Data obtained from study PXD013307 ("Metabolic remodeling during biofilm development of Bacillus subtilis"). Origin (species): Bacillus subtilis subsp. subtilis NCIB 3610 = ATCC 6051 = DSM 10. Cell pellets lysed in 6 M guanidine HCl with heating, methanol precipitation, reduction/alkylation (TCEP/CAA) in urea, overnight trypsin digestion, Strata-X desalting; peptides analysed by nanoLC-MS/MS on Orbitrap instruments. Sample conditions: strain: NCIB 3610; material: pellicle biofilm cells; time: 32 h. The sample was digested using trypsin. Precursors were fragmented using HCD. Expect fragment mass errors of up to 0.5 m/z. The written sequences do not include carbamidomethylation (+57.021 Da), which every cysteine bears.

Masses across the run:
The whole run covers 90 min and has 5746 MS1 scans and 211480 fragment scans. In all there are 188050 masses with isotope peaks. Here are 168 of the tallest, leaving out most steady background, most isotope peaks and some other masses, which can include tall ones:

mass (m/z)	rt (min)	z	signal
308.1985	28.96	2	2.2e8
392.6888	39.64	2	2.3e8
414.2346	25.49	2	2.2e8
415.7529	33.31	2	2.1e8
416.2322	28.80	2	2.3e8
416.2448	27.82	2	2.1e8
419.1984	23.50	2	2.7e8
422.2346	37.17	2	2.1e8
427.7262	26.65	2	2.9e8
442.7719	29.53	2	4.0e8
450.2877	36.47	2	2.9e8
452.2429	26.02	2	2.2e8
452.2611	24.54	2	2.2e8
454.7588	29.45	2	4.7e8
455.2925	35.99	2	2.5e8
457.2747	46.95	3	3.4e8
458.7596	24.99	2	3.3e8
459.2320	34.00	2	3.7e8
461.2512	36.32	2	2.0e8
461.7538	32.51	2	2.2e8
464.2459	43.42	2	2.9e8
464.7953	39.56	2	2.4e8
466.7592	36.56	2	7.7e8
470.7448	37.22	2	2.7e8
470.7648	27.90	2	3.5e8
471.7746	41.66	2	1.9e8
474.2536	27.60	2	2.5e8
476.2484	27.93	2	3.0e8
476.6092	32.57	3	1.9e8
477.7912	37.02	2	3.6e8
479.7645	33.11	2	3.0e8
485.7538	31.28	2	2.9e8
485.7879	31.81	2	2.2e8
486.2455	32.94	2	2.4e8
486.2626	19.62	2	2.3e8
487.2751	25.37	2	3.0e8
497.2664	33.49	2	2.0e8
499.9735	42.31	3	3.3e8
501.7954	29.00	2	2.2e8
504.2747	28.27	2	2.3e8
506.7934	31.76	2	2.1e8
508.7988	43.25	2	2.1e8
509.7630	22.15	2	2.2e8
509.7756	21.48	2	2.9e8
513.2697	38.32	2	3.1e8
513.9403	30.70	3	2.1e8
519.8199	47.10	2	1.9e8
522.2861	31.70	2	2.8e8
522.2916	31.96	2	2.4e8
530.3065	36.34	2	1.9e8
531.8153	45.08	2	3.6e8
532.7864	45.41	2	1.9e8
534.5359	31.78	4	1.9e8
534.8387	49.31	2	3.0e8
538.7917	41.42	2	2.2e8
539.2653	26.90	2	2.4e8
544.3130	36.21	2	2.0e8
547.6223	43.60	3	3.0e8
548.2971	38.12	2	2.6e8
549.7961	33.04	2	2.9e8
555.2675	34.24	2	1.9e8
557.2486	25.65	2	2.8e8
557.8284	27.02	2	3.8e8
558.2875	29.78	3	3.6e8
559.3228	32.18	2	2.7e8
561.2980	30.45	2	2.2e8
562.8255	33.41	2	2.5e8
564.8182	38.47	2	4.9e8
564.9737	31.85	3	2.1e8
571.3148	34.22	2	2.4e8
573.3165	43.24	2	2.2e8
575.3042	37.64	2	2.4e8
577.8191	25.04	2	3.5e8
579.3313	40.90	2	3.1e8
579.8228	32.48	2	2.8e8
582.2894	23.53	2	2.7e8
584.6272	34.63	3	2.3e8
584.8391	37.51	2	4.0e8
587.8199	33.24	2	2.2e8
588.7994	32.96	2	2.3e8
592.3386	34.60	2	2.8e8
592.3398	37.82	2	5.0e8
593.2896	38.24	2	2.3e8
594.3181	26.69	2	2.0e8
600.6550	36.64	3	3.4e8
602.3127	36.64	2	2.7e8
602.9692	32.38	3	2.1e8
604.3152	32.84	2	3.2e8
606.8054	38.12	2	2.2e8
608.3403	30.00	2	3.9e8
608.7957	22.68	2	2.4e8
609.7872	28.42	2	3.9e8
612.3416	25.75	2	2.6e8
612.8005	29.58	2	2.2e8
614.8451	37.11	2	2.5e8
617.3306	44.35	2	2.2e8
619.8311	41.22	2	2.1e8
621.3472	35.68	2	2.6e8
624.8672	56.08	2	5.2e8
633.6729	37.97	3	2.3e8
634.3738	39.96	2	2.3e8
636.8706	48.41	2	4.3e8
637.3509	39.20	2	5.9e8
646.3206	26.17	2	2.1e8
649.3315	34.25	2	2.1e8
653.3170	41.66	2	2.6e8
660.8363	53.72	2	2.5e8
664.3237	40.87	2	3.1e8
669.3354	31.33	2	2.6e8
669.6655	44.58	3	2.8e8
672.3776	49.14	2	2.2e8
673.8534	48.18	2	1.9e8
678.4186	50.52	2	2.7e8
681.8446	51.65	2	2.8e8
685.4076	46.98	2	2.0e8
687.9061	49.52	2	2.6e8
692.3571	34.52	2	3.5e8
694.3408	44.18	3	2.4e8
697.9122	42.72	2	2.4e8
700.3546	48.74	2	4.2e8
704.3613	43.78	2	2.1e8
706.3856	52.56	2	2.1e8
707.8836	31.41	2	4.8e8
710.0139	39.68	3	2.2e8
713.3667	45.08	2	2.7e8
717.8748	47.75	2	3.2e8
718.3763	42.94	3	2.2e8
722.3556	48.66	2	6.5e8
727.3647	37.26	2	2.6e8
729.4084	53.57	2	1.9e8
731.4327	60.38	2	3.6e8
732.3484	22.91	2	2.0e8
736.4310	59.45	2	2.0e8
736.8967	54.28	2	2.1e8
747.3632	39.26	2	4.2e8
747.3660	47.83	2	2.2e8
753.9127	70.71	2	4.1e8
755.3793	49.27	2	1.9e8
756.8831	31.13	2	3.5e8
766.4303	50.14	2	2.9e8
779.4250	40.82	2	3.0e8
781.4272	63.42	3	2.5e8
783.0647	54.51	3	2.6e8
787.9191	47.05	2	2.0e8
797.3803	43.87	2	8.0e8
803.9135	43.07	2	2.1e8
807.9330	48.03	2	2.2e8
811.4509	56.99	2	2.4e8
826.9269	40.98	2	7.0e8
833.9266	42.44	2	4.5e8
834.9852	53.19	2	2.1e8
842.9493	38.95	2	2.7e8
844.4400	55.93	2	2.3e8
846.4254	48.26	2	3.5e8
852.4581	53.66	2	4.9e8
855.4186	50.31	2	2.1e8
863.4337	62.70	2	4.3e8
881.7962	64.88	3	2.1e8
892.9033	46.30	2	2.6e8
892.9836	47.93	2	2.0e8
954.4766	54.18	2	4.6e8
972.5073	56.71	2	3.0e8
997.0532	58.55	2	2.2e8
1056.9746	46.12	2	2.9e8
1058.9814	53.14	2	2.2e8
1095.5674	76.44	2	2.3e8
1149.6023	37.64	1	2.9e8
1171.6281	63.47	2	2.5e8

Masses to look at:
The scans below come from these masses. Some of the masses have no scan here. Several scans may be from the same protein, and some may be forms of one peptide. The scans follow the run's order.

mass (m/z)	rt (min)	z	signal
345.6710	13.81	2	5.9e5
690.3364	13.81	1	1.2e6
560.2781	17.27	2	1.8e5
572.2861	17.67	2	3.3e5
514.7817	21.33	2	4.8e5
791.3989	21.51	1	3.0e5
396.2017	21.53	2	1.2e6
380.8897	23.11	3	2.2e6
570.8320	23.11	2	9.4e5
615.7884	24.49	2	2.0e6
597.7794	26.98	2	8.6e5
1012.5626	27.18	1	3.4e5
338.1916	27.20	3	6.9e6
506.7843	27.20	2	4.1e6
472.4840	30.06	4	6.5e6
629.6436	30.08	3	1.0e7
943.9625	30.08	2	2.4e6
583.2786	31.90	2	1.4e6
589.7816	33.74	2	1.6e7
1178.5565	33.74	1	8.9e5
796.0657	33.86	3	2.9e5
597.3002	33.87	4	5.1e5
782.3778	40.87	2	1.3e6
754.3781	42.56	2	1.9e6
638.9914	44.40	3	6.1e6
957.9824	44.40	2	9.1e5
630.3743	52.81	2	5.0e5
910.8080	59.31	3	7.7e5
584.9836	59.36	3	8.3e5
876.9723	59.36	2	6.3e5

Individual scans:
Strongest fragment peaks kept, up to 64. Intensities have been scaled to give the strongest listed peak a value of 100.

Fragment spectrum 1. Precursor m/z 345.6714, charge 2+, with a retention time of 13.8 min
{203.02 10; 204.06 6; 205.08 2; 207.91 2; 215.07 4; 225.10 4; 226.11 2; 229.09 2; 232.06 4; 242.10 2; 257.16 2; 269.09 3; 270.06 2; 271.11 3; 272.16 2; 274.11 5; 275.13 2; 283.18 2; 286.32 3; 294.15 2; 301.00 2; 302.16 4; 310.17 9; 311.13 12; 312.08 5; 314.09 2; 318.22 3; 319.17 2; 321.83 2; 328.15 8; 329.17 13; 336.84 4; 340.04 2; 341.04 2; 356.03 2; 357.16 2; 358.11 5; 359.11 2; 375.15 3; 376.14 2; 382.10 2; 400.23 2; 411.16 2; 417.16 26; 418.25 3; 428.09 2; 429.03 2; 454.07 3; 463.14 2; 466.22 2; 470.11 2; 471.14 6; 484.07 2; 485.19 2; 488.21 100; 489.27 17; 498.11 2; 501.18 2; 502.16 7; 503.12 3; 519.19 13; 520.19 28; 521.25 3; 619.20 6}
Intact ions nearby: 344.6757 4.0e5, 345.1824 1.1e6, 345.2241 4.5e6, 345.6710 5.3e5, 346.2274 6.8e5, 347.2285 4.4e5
Peptide call: AMAANGR 95%
From: Riboflavin synthase (ribE, P16440)
Peaks accounted for:
| m/z | ion |
|---|---|
| 203.02 | b2 |
| 215.07 | y2-NH3 |
| 232.06 | y2 |
| 274.11 | b3 |
| 310.17 | y6^2 |
| 329.17 | y3-NH3 |
| 417.16 | y4 |
| 418.25 | y4 iso1 |
| 471.14 | y5-NH3 |
| 488.21 | y5 |
| 489.27 | y5 iso1 |
| 619.20 | y6 |

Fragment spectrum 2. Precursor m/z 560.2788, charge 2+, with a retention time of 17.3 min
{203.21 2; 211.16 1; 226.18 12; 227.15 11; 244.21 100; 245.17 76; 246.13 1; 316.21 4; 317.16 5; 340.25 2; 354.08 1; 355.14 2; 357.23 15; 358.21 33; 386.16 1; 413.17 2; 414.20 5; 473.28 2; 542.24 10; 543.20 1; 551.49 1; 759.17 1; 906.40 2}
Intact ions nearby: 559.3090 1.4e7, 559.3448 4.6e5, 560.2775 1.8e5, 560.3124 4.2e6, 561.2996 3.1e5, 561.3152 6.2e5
Peptide call: unassigned

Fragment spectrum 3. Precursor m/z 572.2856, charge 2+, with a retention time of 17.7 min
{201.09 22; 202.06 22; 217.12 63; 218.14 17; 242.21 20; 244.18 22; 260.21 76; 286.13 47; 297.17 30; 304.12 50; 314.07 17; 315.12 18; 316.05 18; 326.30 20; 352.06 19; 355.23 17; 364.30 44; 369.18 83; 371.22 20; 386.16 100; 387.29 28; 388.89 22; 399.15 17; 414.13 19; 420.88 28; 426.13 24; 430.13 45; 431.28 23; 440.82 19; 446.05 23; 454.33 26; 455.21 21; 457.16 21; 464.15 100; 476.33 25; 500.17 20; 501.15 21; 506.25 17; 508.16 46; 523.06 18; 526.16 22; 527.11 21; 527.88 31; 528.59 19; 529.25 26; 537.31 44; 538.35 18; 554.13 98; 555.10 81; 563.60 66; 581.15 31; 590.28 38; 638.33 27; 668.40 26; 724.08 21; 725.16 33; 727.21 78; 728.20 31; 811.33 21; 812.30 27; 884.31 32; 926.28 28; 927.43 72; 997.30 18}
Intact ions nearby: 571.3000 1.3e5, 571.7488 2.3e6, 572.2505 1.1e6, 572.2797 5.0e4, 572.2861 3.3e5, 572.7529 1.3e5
Peptide call: SESIHNSELK 99%
From: Tetraprenyl-beta-curcumene synthase (ytpB, O34707)
Peaks accounted for:
| m/z | ion |
|---|---|
| 217.12 | b2 |
| 242.21 | y2-H2O |
| 260.21 | y2 |
| 286.13 | b3-H2O |
| 304.12 | b3 |
| 364.30 | y6^2 |
| 371.22 | y3-H2O |
| 399.15 | b4-H2O |
| 420.88 | y7^2 |
| 464.15 | y8^2 |
| 476.33 | y4 |
| 554.13 | b5 |
| 563.60 | prec-H2O^2 |
| 590.28 | y5 |
| 668.40 | b6 |
| 727.21 | y6 |
| 728.20 | y6 iso1 |
| 884.31 | b8 |
| 927.43 | y8 |
| 997.30 | b9 |

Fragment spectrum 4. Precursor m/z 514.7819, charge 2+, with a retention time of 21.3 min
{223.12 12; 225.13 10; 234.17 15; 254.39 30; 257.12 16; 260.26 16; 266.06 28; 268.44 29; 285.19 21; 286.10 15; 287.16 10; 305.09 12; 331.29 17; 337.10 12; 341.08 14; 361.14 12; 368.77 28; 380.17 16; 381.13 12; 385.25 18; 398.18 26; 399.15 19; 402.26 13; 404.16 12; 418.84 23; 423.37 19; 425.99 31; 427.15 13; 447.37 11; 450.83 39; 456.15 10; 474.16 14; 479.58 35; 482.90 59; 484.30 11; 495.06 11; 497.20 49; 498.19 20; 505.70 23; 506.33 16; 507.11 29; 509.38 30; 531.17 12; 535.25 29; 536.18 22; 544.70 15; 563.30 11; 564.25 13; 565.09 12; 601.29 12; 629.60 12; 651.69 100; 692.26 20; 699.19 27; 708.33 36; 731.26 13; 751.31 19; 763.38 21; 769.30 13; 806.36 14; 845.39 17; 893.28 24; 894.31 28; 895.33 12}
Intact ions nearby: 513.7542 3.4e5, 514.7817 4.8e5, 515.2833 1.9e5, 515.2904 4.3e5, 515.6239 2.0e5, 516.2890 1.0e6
Peptide call: AGHAM(+15.99)ALTIK 98%
From: Riboflavin synthase (ribE, P16440)
Peaks accounted for:
| m/z | ion |
|---|---|
| 260.26 | y2 |
| 266.06 | b3 |
| 337.10 | b4 |
| 361.14 | y3 |
| 450.83 | y8^2 |
| 474.16 | y4 |
| 479.58 | y9^2 |
| 505.70 | prec-H2O^2 |
| 692.26 | y6 |
| 751.31 | b8-H2O |
| 763.38 | y7 |
| 769.30 | b8 |

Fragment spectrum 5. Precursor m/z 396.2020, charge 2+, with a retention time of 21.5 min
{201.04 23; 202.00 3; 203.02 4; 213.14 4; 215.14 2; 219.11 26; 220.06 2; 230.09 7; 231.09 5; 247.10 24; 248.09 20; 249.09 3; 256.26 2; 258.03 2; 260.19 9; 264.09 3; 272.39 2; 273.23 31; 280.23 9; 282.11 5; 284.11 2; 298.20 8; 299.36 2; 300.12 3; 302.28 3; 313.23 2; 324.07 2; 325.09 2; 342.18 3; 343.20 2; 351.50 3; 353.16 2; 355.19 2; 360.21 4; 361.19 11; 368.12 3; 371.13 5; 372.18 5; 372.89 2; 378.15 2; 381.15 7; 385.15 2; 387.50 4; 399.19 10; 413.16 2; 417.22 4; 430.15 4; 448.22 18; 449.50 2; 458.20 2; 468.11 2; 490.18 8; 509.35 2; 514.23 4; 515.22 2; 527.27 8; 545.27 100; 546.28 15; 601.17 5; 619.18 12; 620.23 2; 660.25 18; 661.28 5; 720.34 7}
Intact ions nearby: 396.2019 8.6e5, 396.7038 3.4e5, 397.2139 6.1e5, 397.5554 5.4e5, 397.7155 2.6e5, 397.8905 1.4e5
Peptide call: MDPSLTK 99%
From: Riboflavin synthase (ribE, P16440)
Peaks accounted for:
| m/z | ion |
|---|---|
| 219.11 | a2 |
| 247.10 | b2 |
| 248.09 | y2 |
| 273.23 | y5^2 |
| 361.19 | y3 |
| 413.16 | b4-H2O |
| 448.22 | y4 |
| 527.27 | y5-H2O |
| 545.27 | y5 |
| 546.28 | y5 iso1 |
| 660.25 | y6 |
| 661.28 | y6 iso1 |

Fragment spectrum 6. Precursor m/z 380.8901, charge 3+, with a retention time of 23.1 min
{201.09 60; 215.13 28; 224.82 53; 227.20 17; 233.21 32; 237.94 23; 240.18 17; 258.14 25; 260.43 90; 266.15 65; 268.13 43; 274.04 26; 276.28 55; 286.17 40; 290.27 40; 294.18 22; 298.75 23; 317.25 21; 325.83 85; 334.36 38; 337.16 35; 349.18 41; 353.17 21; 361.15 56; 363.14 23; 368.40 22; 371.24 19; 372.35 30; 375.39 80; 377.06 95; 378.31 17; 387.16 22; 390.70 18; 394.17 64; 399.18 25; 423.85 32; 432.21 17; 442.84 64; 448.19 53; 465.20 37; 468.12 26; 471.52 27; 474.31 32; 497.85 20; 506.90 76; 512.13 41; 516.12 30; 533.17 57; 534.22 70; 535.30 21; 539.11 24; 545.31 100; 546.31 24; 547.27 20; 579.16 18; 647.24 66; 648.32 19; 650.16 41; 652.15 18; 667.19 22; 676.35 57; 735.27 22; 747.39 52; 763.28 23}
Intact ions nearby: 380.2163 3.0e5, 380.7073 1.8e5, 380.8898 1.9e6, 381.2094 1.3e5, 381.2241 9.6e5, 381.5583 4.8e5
Compared with scan 4, the neutral mass is about 112.10 Da heavier. Recurring here: scan 4's y3 and y4. Shifted by that mass, divided by the ion's charge: that scan's y8^2 to 506.90 (y10^2 here).
Peptide call: KAGHAMALTIK 99%
From: Riboflavin synthase (ribE, P16440)
Peaks accounted for:
| m/z | ion |
|---|---|
| 233.21 | b5^2 |
| 298.75 | b6^2 |
| 334.36 | b7^2 |
| 361.15 | y3 |
| 390.70 | b8^2 |
| 394.17 | b4 |
| 432.21 | b9-H2O^2 |
| 442.84 | y8^2 |
| 465.20 | b5 |
| 471.52 | y9^2 |
| 474.31 | y4 |
| 497.85 | b10^2 or y10-H2O^2 |
| 506.90 | y10^2 |
| 545.31 | y5 |
| 546.31 | y5 iso1 |
| 667.19 | b7 |
| 676.35 | y6 |
| 747.39 | y7 |

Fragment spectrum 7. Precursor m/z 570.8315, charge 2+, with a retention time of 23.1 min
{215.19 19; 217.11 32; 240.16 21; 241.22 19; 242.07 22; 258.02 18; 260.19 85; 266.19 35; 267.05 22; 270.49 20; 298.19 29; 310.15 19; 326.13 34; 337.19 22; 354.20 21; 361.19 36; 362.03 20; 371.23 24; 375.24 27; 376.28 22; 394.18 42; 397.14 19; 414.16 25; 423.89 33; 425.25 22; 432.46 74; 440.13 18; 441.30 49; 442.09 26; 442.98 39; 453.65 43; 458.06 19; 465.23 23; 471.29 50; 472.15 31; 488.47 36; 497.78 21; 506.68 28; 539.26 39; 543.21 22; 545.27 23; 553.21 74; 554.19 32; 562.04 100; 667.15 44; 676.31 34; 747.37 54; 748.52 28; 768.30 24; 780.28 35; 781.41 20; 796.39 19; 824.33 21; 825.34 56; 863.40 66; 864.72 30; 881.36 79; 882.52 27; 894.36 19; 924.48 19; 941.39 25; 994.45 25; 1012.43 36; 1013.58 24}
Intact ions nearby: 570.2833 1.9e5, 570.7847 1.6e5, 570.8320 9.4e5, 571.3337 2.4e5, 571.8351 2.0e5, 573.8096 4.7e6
The same neutral mass as scan 6, at another charge and at about the same time. Shared peaks include that scan's b5, b7, y3, y5, y6, y7, y9^2 and y10^2.
Peptide call: KAGHAMALTIK 99%
From: Riboflavin synthase (ribE, P16440)
Peaks accounted for:
| m/z | ion |
|---|---|
| 242.07 | y2-H2O |
| 260.19 | y2 |
| 361.19 | y3 |
| 394.18 | b4 |
| 441.30 | b9^2 |
| 465.23 | b5 |
| 471.29 | y9^2 |
| 497.78 | b10^2 or y10-H2O^2 |
| 506.68 | y10^2 |
| 545.27 | y5 |
| 562.04 | prec-H2O^2 |
| 667.15 | b7 |
| 676.31 | y6 |
| 747.37 | y7 |
| 748.52 | y7 iso1 |
| 780.28 | b8 |
| 781.41 | b8 iso1 |
| 863.40 | b9-H2O |
| 881.36 | b9 |
| 882.52 | b9 iso1 |
| 941.39 | y9 |
| 994.45 | b10 |
| 1012.43 | y10 |
| 1013.58 | y10 iso1 |

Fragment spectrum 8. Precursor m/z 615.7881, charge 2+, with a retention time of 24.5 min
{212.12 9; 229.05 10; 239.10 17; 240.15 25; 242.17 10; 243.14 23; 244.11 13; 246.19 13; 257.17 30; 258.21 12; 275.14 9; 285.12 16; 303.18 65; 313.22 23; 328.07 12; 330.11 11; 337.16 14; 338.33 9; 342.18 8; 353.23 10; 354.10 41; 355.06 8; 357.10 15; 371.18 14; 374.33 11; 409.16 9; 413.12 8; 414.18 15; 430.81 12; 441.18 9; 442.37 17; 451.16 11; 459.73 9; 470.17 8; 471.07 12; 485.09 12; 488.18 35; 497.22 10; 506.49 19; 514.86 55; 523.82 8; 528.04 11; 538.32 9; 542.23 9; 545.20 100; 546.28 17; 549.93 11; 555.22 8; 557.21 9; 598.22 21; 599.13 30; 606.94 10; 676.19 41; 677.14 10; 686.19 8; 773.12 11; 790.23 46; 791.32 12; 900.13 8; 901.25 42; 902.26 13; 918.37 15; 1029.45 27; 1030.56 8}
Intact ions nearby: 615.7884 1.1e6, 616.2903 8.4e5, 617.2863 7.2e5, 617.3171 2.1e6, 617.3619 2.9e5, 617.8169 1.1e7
Peptide call: LAQQNMGGQFH 99%
From: Small, acid-soluble spore protein C (sspC, P02958)
Peaks accounted for:
| m/z | ion |
|---|---|
| 285.12 | a3 or y2-H2O |
| 303.18 | y2 |
| 313.22 | b3 |
| 413.12 | y3-H2O or a4 |
| 441.18 | b4 |
| 459.73 | y8^2 |
| 470.17 | y4-H2O |
| 488.18 | y4 |
| 523.82 | y9^2 |
| 538.32 | b5-NH3 |
| 545.20 | y5 |
| 546.28 | y5 iso1 |
| 555.22 | b5 |
| 606.94 | prec-H2O^2 |
| 676.19 | y6 |
| 677.14 | y6 iso1 |
| 686.19 | b6 |
| 790.23 | y7 |
| 791.32 | y7 iso1 |
| 918.37 | y8 |

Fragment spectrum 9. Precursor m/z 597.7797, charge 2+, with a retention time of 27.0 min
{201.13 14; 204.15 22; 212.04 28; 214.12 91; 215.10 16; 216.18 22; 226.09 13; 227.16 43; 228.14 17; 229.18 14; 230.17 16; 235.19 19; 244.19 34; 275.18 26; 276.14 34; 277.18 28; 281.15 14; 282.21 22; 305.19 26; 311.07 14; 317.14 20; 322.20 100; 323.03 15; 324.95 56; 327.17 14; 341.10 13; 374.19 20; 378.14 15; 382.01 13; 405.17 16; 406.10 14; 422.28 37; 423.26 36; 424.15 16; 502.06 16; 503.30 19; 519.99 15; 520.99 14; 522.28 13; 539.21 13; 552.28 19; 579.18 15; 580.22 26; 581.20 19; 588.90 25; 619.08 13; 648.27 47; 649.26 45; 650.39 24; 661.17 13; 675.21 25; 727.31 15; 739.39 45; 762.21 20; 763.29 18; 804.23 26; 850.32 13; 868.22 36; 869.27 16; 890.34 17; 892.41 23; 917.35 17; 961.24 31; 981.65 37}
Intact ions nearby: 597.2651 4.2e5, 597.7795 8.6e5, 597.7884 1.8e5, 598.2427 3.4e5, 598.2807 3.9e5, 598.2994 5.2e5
Peptide call: VNIECDM(+15.99)IGK 99%
From: Riboflavin synthase (ribE, P16440)
Peaks accounted for:
| m/z | ion |
|---|---|
| 204.15 | y2 |
| 214.12 | b2 |
| 317.14 | y3 |
| 327.17 | b3 |
| 579.18 | y5 |
| 588.90 | prec-H2O^2 |
| 739.39 | y6 |
| 850.32 | y7-H2O or a7 |
| 868.22 | y7 |
| 869.27 | y7 iso1 |
| 981.65 | y8 |

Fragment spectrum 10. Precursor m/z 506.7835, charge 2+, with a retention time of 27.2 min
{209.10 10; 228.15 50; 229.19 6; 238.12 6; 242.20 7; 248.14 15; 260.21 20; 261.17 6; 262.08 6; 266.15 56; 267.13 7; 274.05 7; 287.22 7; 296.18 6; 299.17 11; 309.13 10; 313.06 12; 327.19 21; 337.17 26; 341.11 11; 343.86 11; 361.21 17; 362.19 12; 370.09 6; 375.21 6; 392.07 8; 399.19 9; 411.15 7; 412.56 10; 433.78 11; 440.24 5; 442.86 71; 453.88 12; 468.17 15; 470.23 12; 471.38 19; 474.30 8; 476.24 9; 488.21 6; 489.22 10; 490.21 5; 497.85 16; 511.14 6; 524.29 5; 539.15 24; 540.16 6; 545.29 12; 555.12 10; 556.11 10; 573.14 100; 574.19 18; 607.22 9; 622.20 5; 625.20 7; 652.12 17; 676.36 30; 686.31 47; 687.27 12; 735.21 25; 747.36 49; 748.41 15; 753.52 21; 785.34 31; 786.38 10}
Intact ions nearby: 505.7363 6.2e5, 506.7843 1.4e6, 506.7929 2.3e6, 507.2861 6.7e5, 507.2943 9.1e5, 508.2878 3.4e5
Relative to scan 4, the neutral mass is about 16.00 Da lighter. Recurring here: scan 4's b3, b4, y2, y3 and y4. Moved by the same mass, divided by the ion's charge: that scan's b8 to 753.52, y6 to 676.36, y7 to 747.36, y8^2 to 442.86, y9^2 to 471.38.
Peptide call: AGHAMALTIK 99%
From: Riboflavin synthase (ribE, P16440)
Peaks accounted for:
| m/z | ion |
|---|---|
| 238.12 | a3 |
| 242.20 | y2-H2O |
| 248.14 | b3-H2O |
| 260.21 | y2 |
| 266.15 | b3 |
| 309.13 | a4 |
| 337.17 | b4 |
| 361.21 | y3 |
| 440.24 | a5 |
| 442.86 | y8^2 |
| 468.17 | b5 |
| 471.38 | y9^2 |
| 474.30 | y4 |
| 497.85 | prec-H2O^2 |
| 539.15 | b6 |
| 540.16 | b6 iso1 |
| 545.29 | y5 |
| 652.12 | b7 |
| 676.36 | y6 |
| 747.36 | y7 |
| 748.41 | y7 iso1 |
| 753.52 | b8 |

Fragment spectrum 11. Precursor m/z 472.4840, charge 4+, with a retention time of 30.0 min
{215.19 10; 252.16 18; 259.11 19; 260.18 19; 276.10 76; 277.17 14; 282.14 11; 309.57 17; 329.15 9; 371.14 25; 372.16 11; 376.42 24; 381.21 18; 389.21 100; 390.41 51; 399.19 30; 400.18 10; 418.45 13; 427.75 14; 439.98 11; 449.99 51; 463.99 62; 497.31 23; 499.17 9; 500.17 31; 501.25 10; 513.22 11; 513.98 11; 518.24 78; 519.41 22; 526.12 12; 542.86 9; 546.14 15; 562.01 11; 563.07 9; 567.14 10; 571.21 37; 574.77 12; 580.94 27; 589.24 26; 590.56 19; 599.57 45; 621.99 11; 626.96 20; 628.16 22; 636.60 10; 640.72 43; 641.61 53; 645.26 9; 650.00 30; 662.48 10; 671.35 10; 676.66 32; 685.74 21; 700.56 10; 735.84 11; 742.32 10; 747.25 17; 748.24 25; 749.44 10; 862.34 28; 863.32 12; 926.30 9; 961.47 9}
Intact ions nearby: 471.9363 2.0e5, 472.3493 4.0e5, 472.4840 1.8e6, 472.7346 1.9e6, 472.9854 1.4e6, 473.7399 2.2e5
Peptide call: FGGHFVSGHVDGTAEITR 99%
From: Riboflavin synthase (ribE, P16440)
Peaks accounted for:
| m/z | ion |
|---|---|
| 259.11 | y2-NH3 |
| 276.10 | y2 |
| 371.14 | y3-H2O or a4 |
| 389.21 | y3 |
| 399.19 | b4 |
| 400.18 | b4 iso1 |
| 463.99 | b9^2 |
| 513.22 | b10^2 |
| 518.24 | y4 |
| 519.41 | y4 iso1 |
| 546.14 | b5 |
| 571.21 | b11^2 |
| 589.24 | y5 |
| 599.57 | b12^2 |
| 621.99 | y12^2 |
| 640.72 | b13-H2O^2 |
| 645.26 | b6 |
| 650.00 | b13^2 |
| 671.35 | y13^2 |
| 685.74 | b14^2 |
| 747.25 | y7 |
| 862.34 | y8 |
| 863.32 | y8 iso1 |
| 926.30 | b9 |
| 961.47 | y9 |

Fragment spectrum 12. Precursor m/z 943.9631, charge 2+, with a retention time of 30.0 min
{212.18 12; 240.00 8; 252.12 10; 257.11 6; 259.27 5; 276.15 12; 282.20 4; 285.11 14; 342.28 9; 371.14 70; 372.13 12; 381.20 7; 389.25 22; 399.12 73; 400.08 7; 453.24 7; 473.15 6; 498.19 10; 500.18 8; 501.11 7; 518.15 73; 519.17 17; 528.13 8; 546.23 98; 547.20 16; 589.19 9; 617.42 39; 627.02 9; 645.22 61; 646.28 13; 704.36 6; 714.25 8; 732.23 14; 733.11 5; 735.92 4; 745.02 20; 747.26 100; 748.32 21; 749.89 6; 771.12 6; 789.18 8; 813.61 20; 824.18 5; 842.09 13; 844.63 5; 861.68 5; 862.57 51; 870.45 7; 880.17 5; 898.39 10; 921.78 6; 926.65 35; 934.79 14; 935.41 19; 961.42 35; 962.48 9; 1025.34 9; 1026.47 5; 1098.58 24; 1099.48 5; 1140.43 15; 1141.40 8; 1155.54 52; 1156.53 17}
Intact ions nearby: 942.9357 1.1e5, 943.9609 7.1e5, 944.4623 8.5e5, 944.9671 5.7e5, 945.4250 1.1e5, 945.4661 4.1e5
Same neutral mass as scan 11, in a different charge state and at about the same time. Shared peaks include that scan's b6, y2, y3, y4, y5, y7, y8 and y9.
Peptide call: FGGHFVSGHVDGTAEITR 99%
From: Riboflavin synthase (ribE, P16440)
Peaks accounted for:
| m/z | ion |
|---|---|
| 276.15 | y2 |
| 371.14 | a4 or y3-H2O |
| 381.20 | b4-H2O |
| 389.25 | y3 |
| 399.12 | b4 |
| 400.08 | b4 iso1 |
| 500.18 | y4-H2O |
| 518.15 | y4 |
| 519.17 | y4 iso1 |
| 528.13 | b5-H2O |
| 546.23 | b5 |
| 547.20 | b5 iso1 |
| 589.19 | y5 |
| 645.22 | b6 |
| 646.28 | b6 iso1 |
| 704.36 | a7 |
| 714.25 | b7-H2O |
| 732.23 | b7 |
| 733.11 | b7 iso1 |
| 735.92 | y14-H2O^2 |
| 745.02 | y14^2 |
| 747.26 | y7 |
| 748.32 | y7 iso1 |
| 771.12 | b8-H2O |
| 789.18 | b8 |
| 813.61 | y15^2 |
| 842.09 | y16^2 |
| 862.57 | y8 |
| 870.45 | y17^2 |
| 898.39 | a9 |
| 934.79 | prec-H2O^2 |
| 961.42 | y9 |
| 962.48 | y9 iso1 |
| 1025.34 | b10 |
| 1026.47 | b10 iso1 |
| 1098.58 | y10 |
| 1099.48 | y10 iso1 |
| 1140.43 | b11 |
| 1141.40 | b11 iso1 |
| 1155.54 | y11 |
| 1156.53 | y11 iso1 |

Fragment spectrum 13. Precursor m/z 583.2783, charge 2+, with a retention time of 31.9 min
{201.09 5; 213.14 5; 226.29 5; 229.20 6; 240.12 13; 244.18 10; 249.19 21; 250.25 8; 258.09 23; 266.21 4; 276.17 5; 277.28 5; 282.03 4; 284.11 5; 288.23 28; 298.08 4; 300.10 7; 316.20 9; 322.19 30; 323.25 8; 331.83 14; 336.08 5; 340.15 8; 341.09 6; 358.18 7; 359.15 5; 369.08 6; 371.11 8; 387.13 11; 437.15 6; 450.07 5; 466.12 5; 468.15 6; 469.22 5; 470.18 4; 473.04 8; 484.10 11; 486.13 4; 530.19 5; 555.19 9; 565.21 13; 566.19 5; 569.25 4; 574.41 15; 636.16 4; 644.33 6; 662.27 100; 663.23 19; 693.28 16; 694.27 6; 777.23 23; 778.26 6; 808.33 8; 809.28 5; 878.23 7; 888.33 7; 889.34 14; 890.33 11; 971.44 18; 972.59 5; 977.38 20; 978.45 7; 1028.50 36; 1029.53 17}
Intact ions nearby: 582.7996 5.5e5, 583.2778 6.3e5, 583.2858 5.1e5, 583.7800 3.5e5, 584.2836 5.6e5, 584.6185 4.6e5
Peptide call: STSLDPQDFR 99%
From: Tetraprenyl-beta-curcumene synthase (ytpB, O34707)
Peaks accounted for:
| m/z | ion |
|---|---|
| 258.09 | b3-H2O |
| 276.17 | b3 |
| 322.19 | y2 |
| 331.83 | y5^2 |
| 371.11 | b4-H2O |
| 437.15 | y3 |
| 486.13 | b5-H2O |
| 565.21 | y4 |
| 566.19 | y4 iso1 |
| 574.41 | prec-H2O^2 |
| 644.33 | y5-H2O |
| 662.27 | y5 |
| 663.23 | y5 iso1 |
| 777.23 | y6 |
| 778.26 | y6 iso1 |
| 890.33 | y7 |
| 977.38 | y8 |
| 978.45 | y8 iso1 |

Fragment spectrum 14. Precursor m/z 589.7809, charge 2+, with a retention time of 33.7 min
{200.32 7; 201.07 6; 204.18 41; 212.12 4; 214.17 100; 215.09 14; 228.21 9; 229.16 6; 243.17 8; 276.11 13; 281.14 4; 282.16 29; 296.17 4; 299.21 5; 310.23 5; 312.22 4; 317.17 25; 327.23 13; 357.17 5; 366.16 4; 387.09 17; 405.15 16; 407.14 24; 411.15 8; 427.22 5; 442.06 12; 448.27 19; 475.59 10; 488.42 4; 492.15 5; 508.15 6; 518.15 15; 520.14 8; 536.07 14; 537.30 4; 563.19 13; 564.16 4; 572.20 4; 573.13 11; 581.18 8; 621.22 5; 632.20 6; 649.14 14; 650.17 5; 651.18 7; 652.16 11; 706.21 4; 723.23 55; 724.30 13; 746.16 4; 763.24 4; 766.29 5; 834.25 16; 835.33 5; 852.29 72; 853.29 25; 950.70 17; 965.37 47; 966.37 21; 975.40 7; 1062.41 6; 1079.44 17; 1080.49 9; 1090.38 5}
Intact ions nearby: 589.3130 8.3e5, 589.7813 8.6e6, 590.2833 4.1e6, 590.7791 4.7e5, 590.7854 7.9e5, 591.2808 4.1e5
Relative to scan 9, the neutral mass is about 16.00 Da lighter. The peaks in common include that scan's b2, b3, y2 and y3. Shifted by that mass: that scan's y5 to 563.19, y6 to 723.23, y7 to 852.29, y8 to 965.37.
Peptide call: VNIECDMIGK 99%
From: Riboflavin synthase (ribE, P16440)
Peaks accounted for:
| m/z | ion |
|---|---|
| 204.18 | y2 |
| 214.17 | b2 |
| 282.16 | y5^2 |
| 310.23 | b3-NH3 |
| 317.17 | y3 |
| 327.23 | b3 |
| 448.27 | y4 |
| 563.19 | y5 |
| 564.16 | y5 iso1 |
| 706.21 | y6-NH3 |
| 723.23 | y6 |
| 724.30 | y6 iso1 |
| 834.25 | y7-H2O or a7 |
| 852.29 | y7 |
| 853.29 | y7 iso1 |
| 965.37 | y8 |
| 966.37 | y8 iso1 |
| 975.40 | b8 |
| 1062.41 | y9-NH3 |
| 1079.44 | y9 |
| 1080.49 | y9 iso1 |

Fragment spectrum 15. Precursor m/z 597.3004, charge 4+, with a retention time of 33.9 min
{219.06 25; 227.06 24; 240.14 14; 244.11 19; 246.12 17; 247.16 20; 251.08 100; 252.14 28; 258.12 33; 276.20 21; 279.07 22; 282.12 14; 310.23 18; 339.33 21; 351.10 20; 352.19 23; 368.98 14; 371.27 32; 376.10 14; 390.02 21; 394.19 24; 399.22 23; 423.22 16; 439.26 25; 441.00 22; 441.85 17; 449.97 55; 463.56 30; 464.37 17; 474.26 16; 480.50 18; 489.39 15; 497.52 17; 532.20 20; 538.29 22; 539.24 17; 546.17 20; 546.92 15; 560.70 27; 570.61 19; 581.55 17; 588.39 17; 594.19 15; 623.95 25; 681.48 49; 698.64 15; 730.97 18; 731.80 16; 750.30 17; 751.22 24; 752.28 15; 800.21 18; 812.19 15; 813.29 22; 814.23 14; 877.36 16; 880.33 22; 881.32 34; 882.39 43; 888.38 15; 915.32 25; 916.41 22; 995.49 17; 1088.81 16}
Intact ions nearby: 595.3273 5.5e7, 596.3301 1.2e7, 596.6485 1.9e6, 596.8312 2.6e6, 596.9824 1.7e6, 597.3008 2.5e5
Compared with scan 12, this peptide measures about 499.26 Da heavier. Recurring here: scan 12's b4 and b5. Shifted by that mass: that scan's y3 to 888.38 (y7 here).
Peptide call: FGGHFVSGHVDGTAEITRIEEK 90%
From: Riboflavin synthase (ribE, P16440)
Peaks accounted for:
| m/z | ion |
|---|---|
| 244.11 | b3-H2O |
| 258.12 | y2-H2O |
| 276.20 | y2 |
| 399.22 | b4 |
| 463.56 | b9^2 |
| 546.17 | b5 |
| 581.55 | y16^3 |
| 623.95 | y11^2 or b18^3 |
| 681.48 | y12^2 |
| 730.97 | y13^2 |
| 888.38 | y7 |

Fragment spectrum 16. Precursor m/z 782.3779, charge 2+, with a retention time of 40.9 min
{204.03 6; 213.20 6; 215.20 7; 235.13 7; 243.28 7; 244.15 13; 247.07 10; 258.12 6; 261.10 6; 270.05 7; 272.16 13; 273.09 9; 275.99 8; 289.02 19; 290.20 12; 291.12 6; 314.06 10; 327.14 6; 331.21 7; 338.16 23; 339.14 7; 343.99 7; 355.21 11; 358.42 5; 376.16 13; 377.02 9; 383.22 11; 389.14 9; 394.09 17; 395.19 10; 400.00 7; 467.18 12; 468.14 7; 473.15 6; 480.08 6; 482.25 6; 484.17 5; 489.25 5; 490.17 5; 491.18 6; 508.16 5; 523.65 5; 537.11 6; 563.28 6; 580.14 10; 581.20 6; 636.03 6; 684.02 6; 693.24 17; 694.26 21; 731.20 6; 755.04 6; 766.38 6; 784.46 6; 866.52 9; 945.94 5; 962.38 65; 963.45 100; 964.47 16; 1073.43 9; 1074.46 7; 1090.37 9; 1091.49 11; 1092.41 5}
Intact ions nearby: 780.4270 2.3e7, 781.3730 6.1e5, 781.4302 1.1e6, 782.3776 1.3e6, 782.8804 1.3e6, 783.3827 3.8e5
Peptide call: ALECQPGDILEYR 99%
From: Uncharacterized HTH-type transcriptional regulator YozG (yozG, O31834)
Peaks accounted for:
| m/z | ion |
|---|---|
| 314.06 | b3 |
| 338.16 | y2 |
| 467.18 | y3 |
| 563.28 | y4-NH3 |
| 580.14 | y4 |
| 693.24 | y5 |
| 962.38 | y8 |
| 1073.43 | y9-NH3 |
| 1074.46 | y9-NH3 iso1 |
| 1090.37 | y9 |

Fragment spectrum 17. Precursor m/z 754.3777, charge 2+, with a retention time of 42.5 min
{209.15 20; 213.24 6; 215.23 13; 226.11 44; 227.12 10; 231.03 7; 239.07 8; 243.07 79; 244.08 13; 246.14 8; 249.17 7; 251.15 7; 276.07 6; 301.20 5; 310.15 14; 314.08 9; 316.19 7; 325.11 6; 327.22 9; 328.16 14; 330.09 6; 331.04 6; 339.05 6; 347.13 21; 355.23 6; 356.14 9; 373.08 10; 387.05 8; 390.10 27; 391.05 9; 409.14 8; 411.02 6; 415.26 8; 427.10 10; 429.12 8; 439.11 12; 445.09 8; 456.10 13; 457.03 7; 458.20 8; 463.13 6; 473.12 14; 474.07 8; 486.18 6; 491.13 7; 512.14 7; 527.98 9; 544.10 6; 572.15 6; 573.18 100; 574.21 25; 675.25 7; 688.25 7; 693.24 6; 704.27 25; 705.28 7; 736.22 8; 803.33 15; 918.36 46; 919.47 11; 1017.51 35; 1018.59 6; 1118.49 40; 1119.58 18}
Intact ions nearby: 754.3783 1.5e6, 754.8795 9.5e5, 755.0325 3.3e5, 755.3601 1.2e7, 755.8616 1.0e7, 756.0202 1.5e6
Peptide call: NQFTVDVMPETVK 99%
From: Riboflavin synthase (ribE, P16440)
Peaks accounted for:
| m/z | ion |
|---|---|
| 226.11 | b2-NH3 |
| 243.07 | b2 |
| 246.14 | y2 |
| 330.09 | y3-NH3 |
| 347.13 | y3 |
| 373.08 | b3-NH3 |
| 390.10 | b3 |
| 391.05 | b3 iso1 |
| 458.20 | y4-H2O |
| 463.13 | a4 |
| 473.12 | b4-H2O |
| 491.13 | b4 |
| 572.15 | b5-H2O |
| 573.18 | y5 or b5-NH3 |
| 688.25 | b6-NH3 |
| 704.27 | y6 |
| 705.28 | b6 |
| 803.33 | y7 |
| 918.36 | y8 |
| 919.47 | y8 iso1 |
| 1017.51 | y9 |
| 1018.59 | y9 iso1 |
| 1118.49 | y10 |
| 1119.58 | y10 iso1 |

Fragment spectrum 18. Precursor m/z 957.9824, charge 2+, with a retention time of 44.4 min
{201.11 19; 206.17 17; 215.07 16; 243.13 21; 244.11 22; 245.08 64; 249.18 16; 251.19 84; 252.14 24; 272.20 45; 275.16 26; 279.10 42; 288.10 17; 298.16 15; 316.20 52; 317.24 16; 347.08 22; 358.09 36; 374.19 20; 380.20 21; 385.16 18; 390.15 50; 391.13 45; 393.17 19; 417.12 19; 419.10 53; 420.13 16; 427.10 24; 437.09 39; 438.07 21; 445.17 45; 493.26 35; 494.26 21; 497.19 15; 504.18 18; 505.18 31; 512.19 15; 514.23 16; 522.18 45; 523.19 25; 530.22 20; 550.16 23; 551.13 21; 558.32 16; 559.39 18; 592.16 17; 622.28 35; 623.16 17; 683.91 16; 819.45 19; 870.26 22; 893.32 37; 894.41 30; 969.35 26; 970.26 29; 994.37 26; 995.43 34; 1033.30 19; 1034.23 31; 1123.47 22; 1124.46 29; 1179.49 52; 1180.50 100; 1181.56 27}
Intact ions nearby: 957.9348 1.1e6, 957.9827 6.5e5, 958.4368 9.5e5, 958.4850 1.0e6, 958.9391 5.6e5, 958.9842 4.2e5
Peptide call: MFTGIIEETGTIESMKK 99%
From: Riboflavin synthase (ribE, P16440)
Peaks accounted for:
| m/z | ion |
|---|---|
| 251.19 | a2 |
| 275.16 | y2 |
| 279.10 | b2 |
| 380.20 | b3 |
| 419.10 | b4-H2O |
| 420.13 | b4-H2O iso1 |
| 437.09 | b4 |
| 493.26 | y4 |
| 522.18 | a5 |
| 550.16 | b5 |
| 622.28 | y5 |
| 623.16 | y5 iso1 |
| 893.32 | y8 |
| 994.37 | y9 or a9 |
| 1123.47 | y10 |
| 1180.50 | b11 |
| 1181.56 | b11 iso1 |

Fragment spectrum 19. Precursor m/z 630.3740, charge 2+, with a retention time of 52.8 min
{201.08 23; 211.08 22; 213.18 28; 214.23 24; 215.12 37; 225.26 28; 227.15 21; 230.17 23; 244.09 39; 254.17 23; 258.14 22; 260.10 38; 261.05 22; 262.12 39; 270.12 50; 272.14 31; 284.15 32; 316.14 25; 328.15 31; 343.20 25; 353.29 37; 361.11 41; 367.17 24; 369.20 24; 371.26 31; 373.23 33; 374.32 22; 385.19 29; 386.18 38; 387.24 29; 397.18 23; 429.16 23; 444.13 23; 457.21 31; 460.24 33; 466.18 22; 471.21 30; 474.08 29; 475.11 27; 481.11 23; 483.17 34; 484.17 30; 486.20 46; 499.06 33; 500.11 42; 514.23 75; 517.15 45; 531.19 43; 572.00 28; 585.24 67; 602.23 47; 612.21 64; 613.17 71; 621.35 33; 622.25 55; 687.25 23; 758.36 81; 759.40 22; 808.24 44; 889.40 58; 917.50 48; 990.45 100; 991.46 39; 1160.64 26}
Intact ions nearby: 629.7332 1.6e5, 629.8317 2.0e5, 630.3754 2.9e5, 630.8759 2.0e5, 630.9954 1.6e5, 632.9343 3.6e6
Peptide call: VGITMANLSILK 99%
From: Uncharacterized HTH-type transcriptional regulator YozG (yozG, O31834)
Peaks accounted for:
| m/z | ion |
|---|---|
| 260.10 | y2 |
| 270.12 | b3 |
| 343.20 | a4 |
| 371.26 | b4 |
| 373.23 | y3 |
| 460.24 | y4 |
| 474.08 | a5 |
| 621.35 | prec-H2O^2 |
| 687.25 | b7 or y6 |
| 758.36 | y7 |
| 759.40 | y7 iso1 |
| 889.40 | y8 |
| 990.45 | y9 |
| 991.46 | y9 iso1 |
| 1160.64 | y11 |

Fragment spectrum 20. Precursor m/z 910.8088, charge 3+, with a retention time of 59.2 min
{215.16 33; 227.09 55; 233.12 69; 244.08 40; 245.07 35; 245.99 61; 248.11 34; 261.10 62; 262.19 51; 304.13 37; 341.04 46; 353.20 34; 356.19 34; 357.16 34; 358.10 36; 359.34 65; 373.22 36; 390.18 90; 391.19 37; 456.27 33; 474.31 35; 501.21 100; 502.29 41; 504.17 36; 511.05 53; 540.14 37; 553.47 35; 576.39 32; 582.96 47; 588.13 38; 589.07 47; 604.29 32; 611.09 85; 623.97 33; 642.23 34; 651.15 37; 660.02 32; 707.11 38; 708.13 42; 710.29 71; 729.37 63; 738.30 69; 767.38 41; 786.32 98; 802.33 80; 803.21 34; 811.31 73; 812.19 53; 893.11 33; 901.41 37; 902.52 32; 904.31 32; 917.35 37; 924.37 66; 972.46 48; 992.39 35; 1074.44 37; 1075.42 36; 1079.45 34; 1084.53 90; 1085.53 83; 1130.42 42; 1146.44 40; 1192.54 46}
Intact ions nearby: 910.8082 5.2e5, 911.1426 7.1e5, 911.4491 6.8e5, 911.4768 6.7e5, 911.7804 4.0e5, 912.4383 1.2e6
Peptide call: ILEDVHLGDSIAVNGICLTVTDFTK 99%
From: Riboflavin synthase (ribE, P16440)
Peaks accounted for:
| m/z | ion |
|---|---|
| 227.09 | b2 |
| 248.11 | y2 |
| 356.19 | b3 |
| 611.09 | y5 |
| 710.29 | y6 |
| 767.38 | b15^2 |
| 811.31 | y7 |
| 924.37 | y8 |
| 992.39 | b9 |
| 1079.45 | b10 |
| 1084.53 | y9 |
| 1130.42 | y21^2 |
| 1192.54 | b11 |

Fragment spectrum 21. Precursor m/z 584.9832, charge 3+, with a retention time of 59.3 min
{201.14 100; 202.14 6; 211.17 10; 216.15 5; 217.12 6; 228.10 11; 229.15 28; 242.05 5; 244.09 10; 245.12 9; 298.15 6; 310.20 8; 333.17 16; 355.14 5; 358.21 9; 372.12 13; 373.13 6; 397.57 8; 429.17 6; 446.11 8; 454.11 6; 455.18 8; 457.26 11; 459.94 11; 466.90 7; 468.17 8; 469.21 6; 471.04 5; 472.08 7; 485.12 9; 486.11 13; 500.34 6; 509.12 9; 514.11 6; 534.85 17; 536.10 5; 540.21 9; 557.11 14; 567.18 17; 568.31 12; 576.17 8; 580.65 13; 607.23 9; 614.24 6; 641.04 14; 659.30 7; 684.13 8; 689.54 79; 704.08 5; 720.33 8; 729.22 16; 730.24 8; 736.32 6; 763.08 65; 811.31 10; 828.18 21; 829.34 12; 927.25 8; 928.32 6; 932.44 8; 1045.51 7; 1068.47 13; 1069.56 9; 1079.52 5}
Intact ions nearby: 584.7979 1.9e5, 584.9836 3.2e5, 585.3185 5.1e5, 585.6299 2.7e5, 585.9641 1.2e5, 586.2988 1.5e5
Peptide call: DIFPLVHQELDIWK 99%
From: Tetraprenyl-beta-curcumene synthase (ytpB, O34707)
Peaks accounted for:
| m/z | ion |
|---|---|
| 201.14 | a2 |
| 211.17 | b2-H2O |
| 229.15 | b2 |
| 333.17 | y2 |
| 358.21 | b3-H2O |
| 429.17 | y3-NH3 |
| 446.11 | y3 |
| 455.18 | b4-H2O |
| 457.26 | y7-H2O^2 |
| 509.12 | y12^3 |
| 534.85 | y8^2 |
| 540.21 | b9^2 |
| 641.04 | y10^2 |
| 689.54 | y11^2 |
| 763.08 | y12^2 |
| 932.44 | b8-H2O |
| 1068.47 | y8 |
| 1069.56 | y8 iso1 |
| 1079.52 | b9 |

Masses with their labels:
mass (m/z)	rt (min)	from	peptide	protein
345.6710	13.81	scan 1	AMAANGR	ribE
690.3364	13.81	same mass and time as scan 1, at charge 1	AMAANGR	ribE
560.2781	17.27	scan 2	unlabelled	-
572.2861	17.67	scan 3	SESIHNSELK	ytpB
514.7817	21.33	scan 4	AGHAM(+15.99)ALTIK	ribE
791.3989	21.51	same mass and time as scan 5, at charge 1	MDPSLTK	ribE
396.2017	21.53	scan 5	MDPSLTK	ribE
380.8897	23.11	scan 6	KAGHAMALTIK	ribE
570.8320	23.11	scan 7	KAGHAMALTIK	ribE
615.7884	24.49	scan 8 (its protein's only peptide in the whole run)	LAQQNMGGQFH	sspC (rests on one peptide)
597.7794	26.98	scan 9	VNIECDM(+15.99)IGK	ribE
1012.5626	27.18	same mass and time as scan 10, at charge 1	AGHAMALTIK	ribE
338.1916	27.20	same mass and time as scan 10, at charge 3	AGHAMALTIK	ribE
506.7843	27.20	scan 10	AGHAMALTIK	ribE
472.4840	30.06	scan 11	FGGHFVSGHVDGTAEITR	ribE
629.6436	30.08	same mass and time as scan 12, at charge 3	FGGHFVSGHVDGTAEITR	ribE
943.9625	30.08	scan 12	FGGHFVSGHVDGTAEITR	ribE
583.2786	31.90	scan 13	STSLDPQDFR	ytpB
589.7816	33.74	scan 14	VNIECDMIGK	ribE
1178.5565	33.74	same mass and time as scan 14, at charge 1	VNIECDMIGK	ribE
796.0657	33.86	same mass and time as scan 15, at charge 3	FGGHFVSGHVDGTAEITRIEEK	ribE
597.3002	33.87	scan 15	FGGHFVSGHVDGTAEITRIEEK	ribE
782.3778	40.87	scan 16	ALECQPGDILEYR	yozG
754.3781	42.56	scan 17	NQFTVDVMPETVK	ribE
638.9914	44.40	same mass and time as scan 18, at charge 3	MFTGIIEETGTIESMKK	ribE
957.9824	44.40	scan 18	MFTGIIEETGTIESMKK	ribE
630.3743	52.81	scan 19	VGITMANLSILK	yozG
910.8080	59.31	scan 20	ILEDVHLGDSIAVNGICLTVTDFTK	ribE
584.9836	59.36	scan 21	DIFPLVHQELDIWK	ytpB
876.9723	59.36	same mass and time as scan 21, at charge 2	DIFPLVHQELDIWK	ytpB

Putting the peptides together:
- Scans 1, 4, 5, 6, 7, 9, 10, 11, 12, 14, 15, 17, 18 and 20: 10 peptides of Riboflavin synthase (ribE, P16440). These scans cover residues 1-27, 31-68, 86-114, 124-130 and 178-187 of its 215 residues.
- Scans 3, 13 and 21: 3 peptides of Tetraprenyl-beta-curcumene synthase (ytpB, O34707). These scans cover residues 17-30, 33-42 and 94-103 of its 367 residues.
- Scans 16 and 19: 2 peptides of Uncharacterized HTH-type transcriptional regulator YozG (yozG, O31834). These scans cover residues 25-36 and 54-66 of its 84 residues.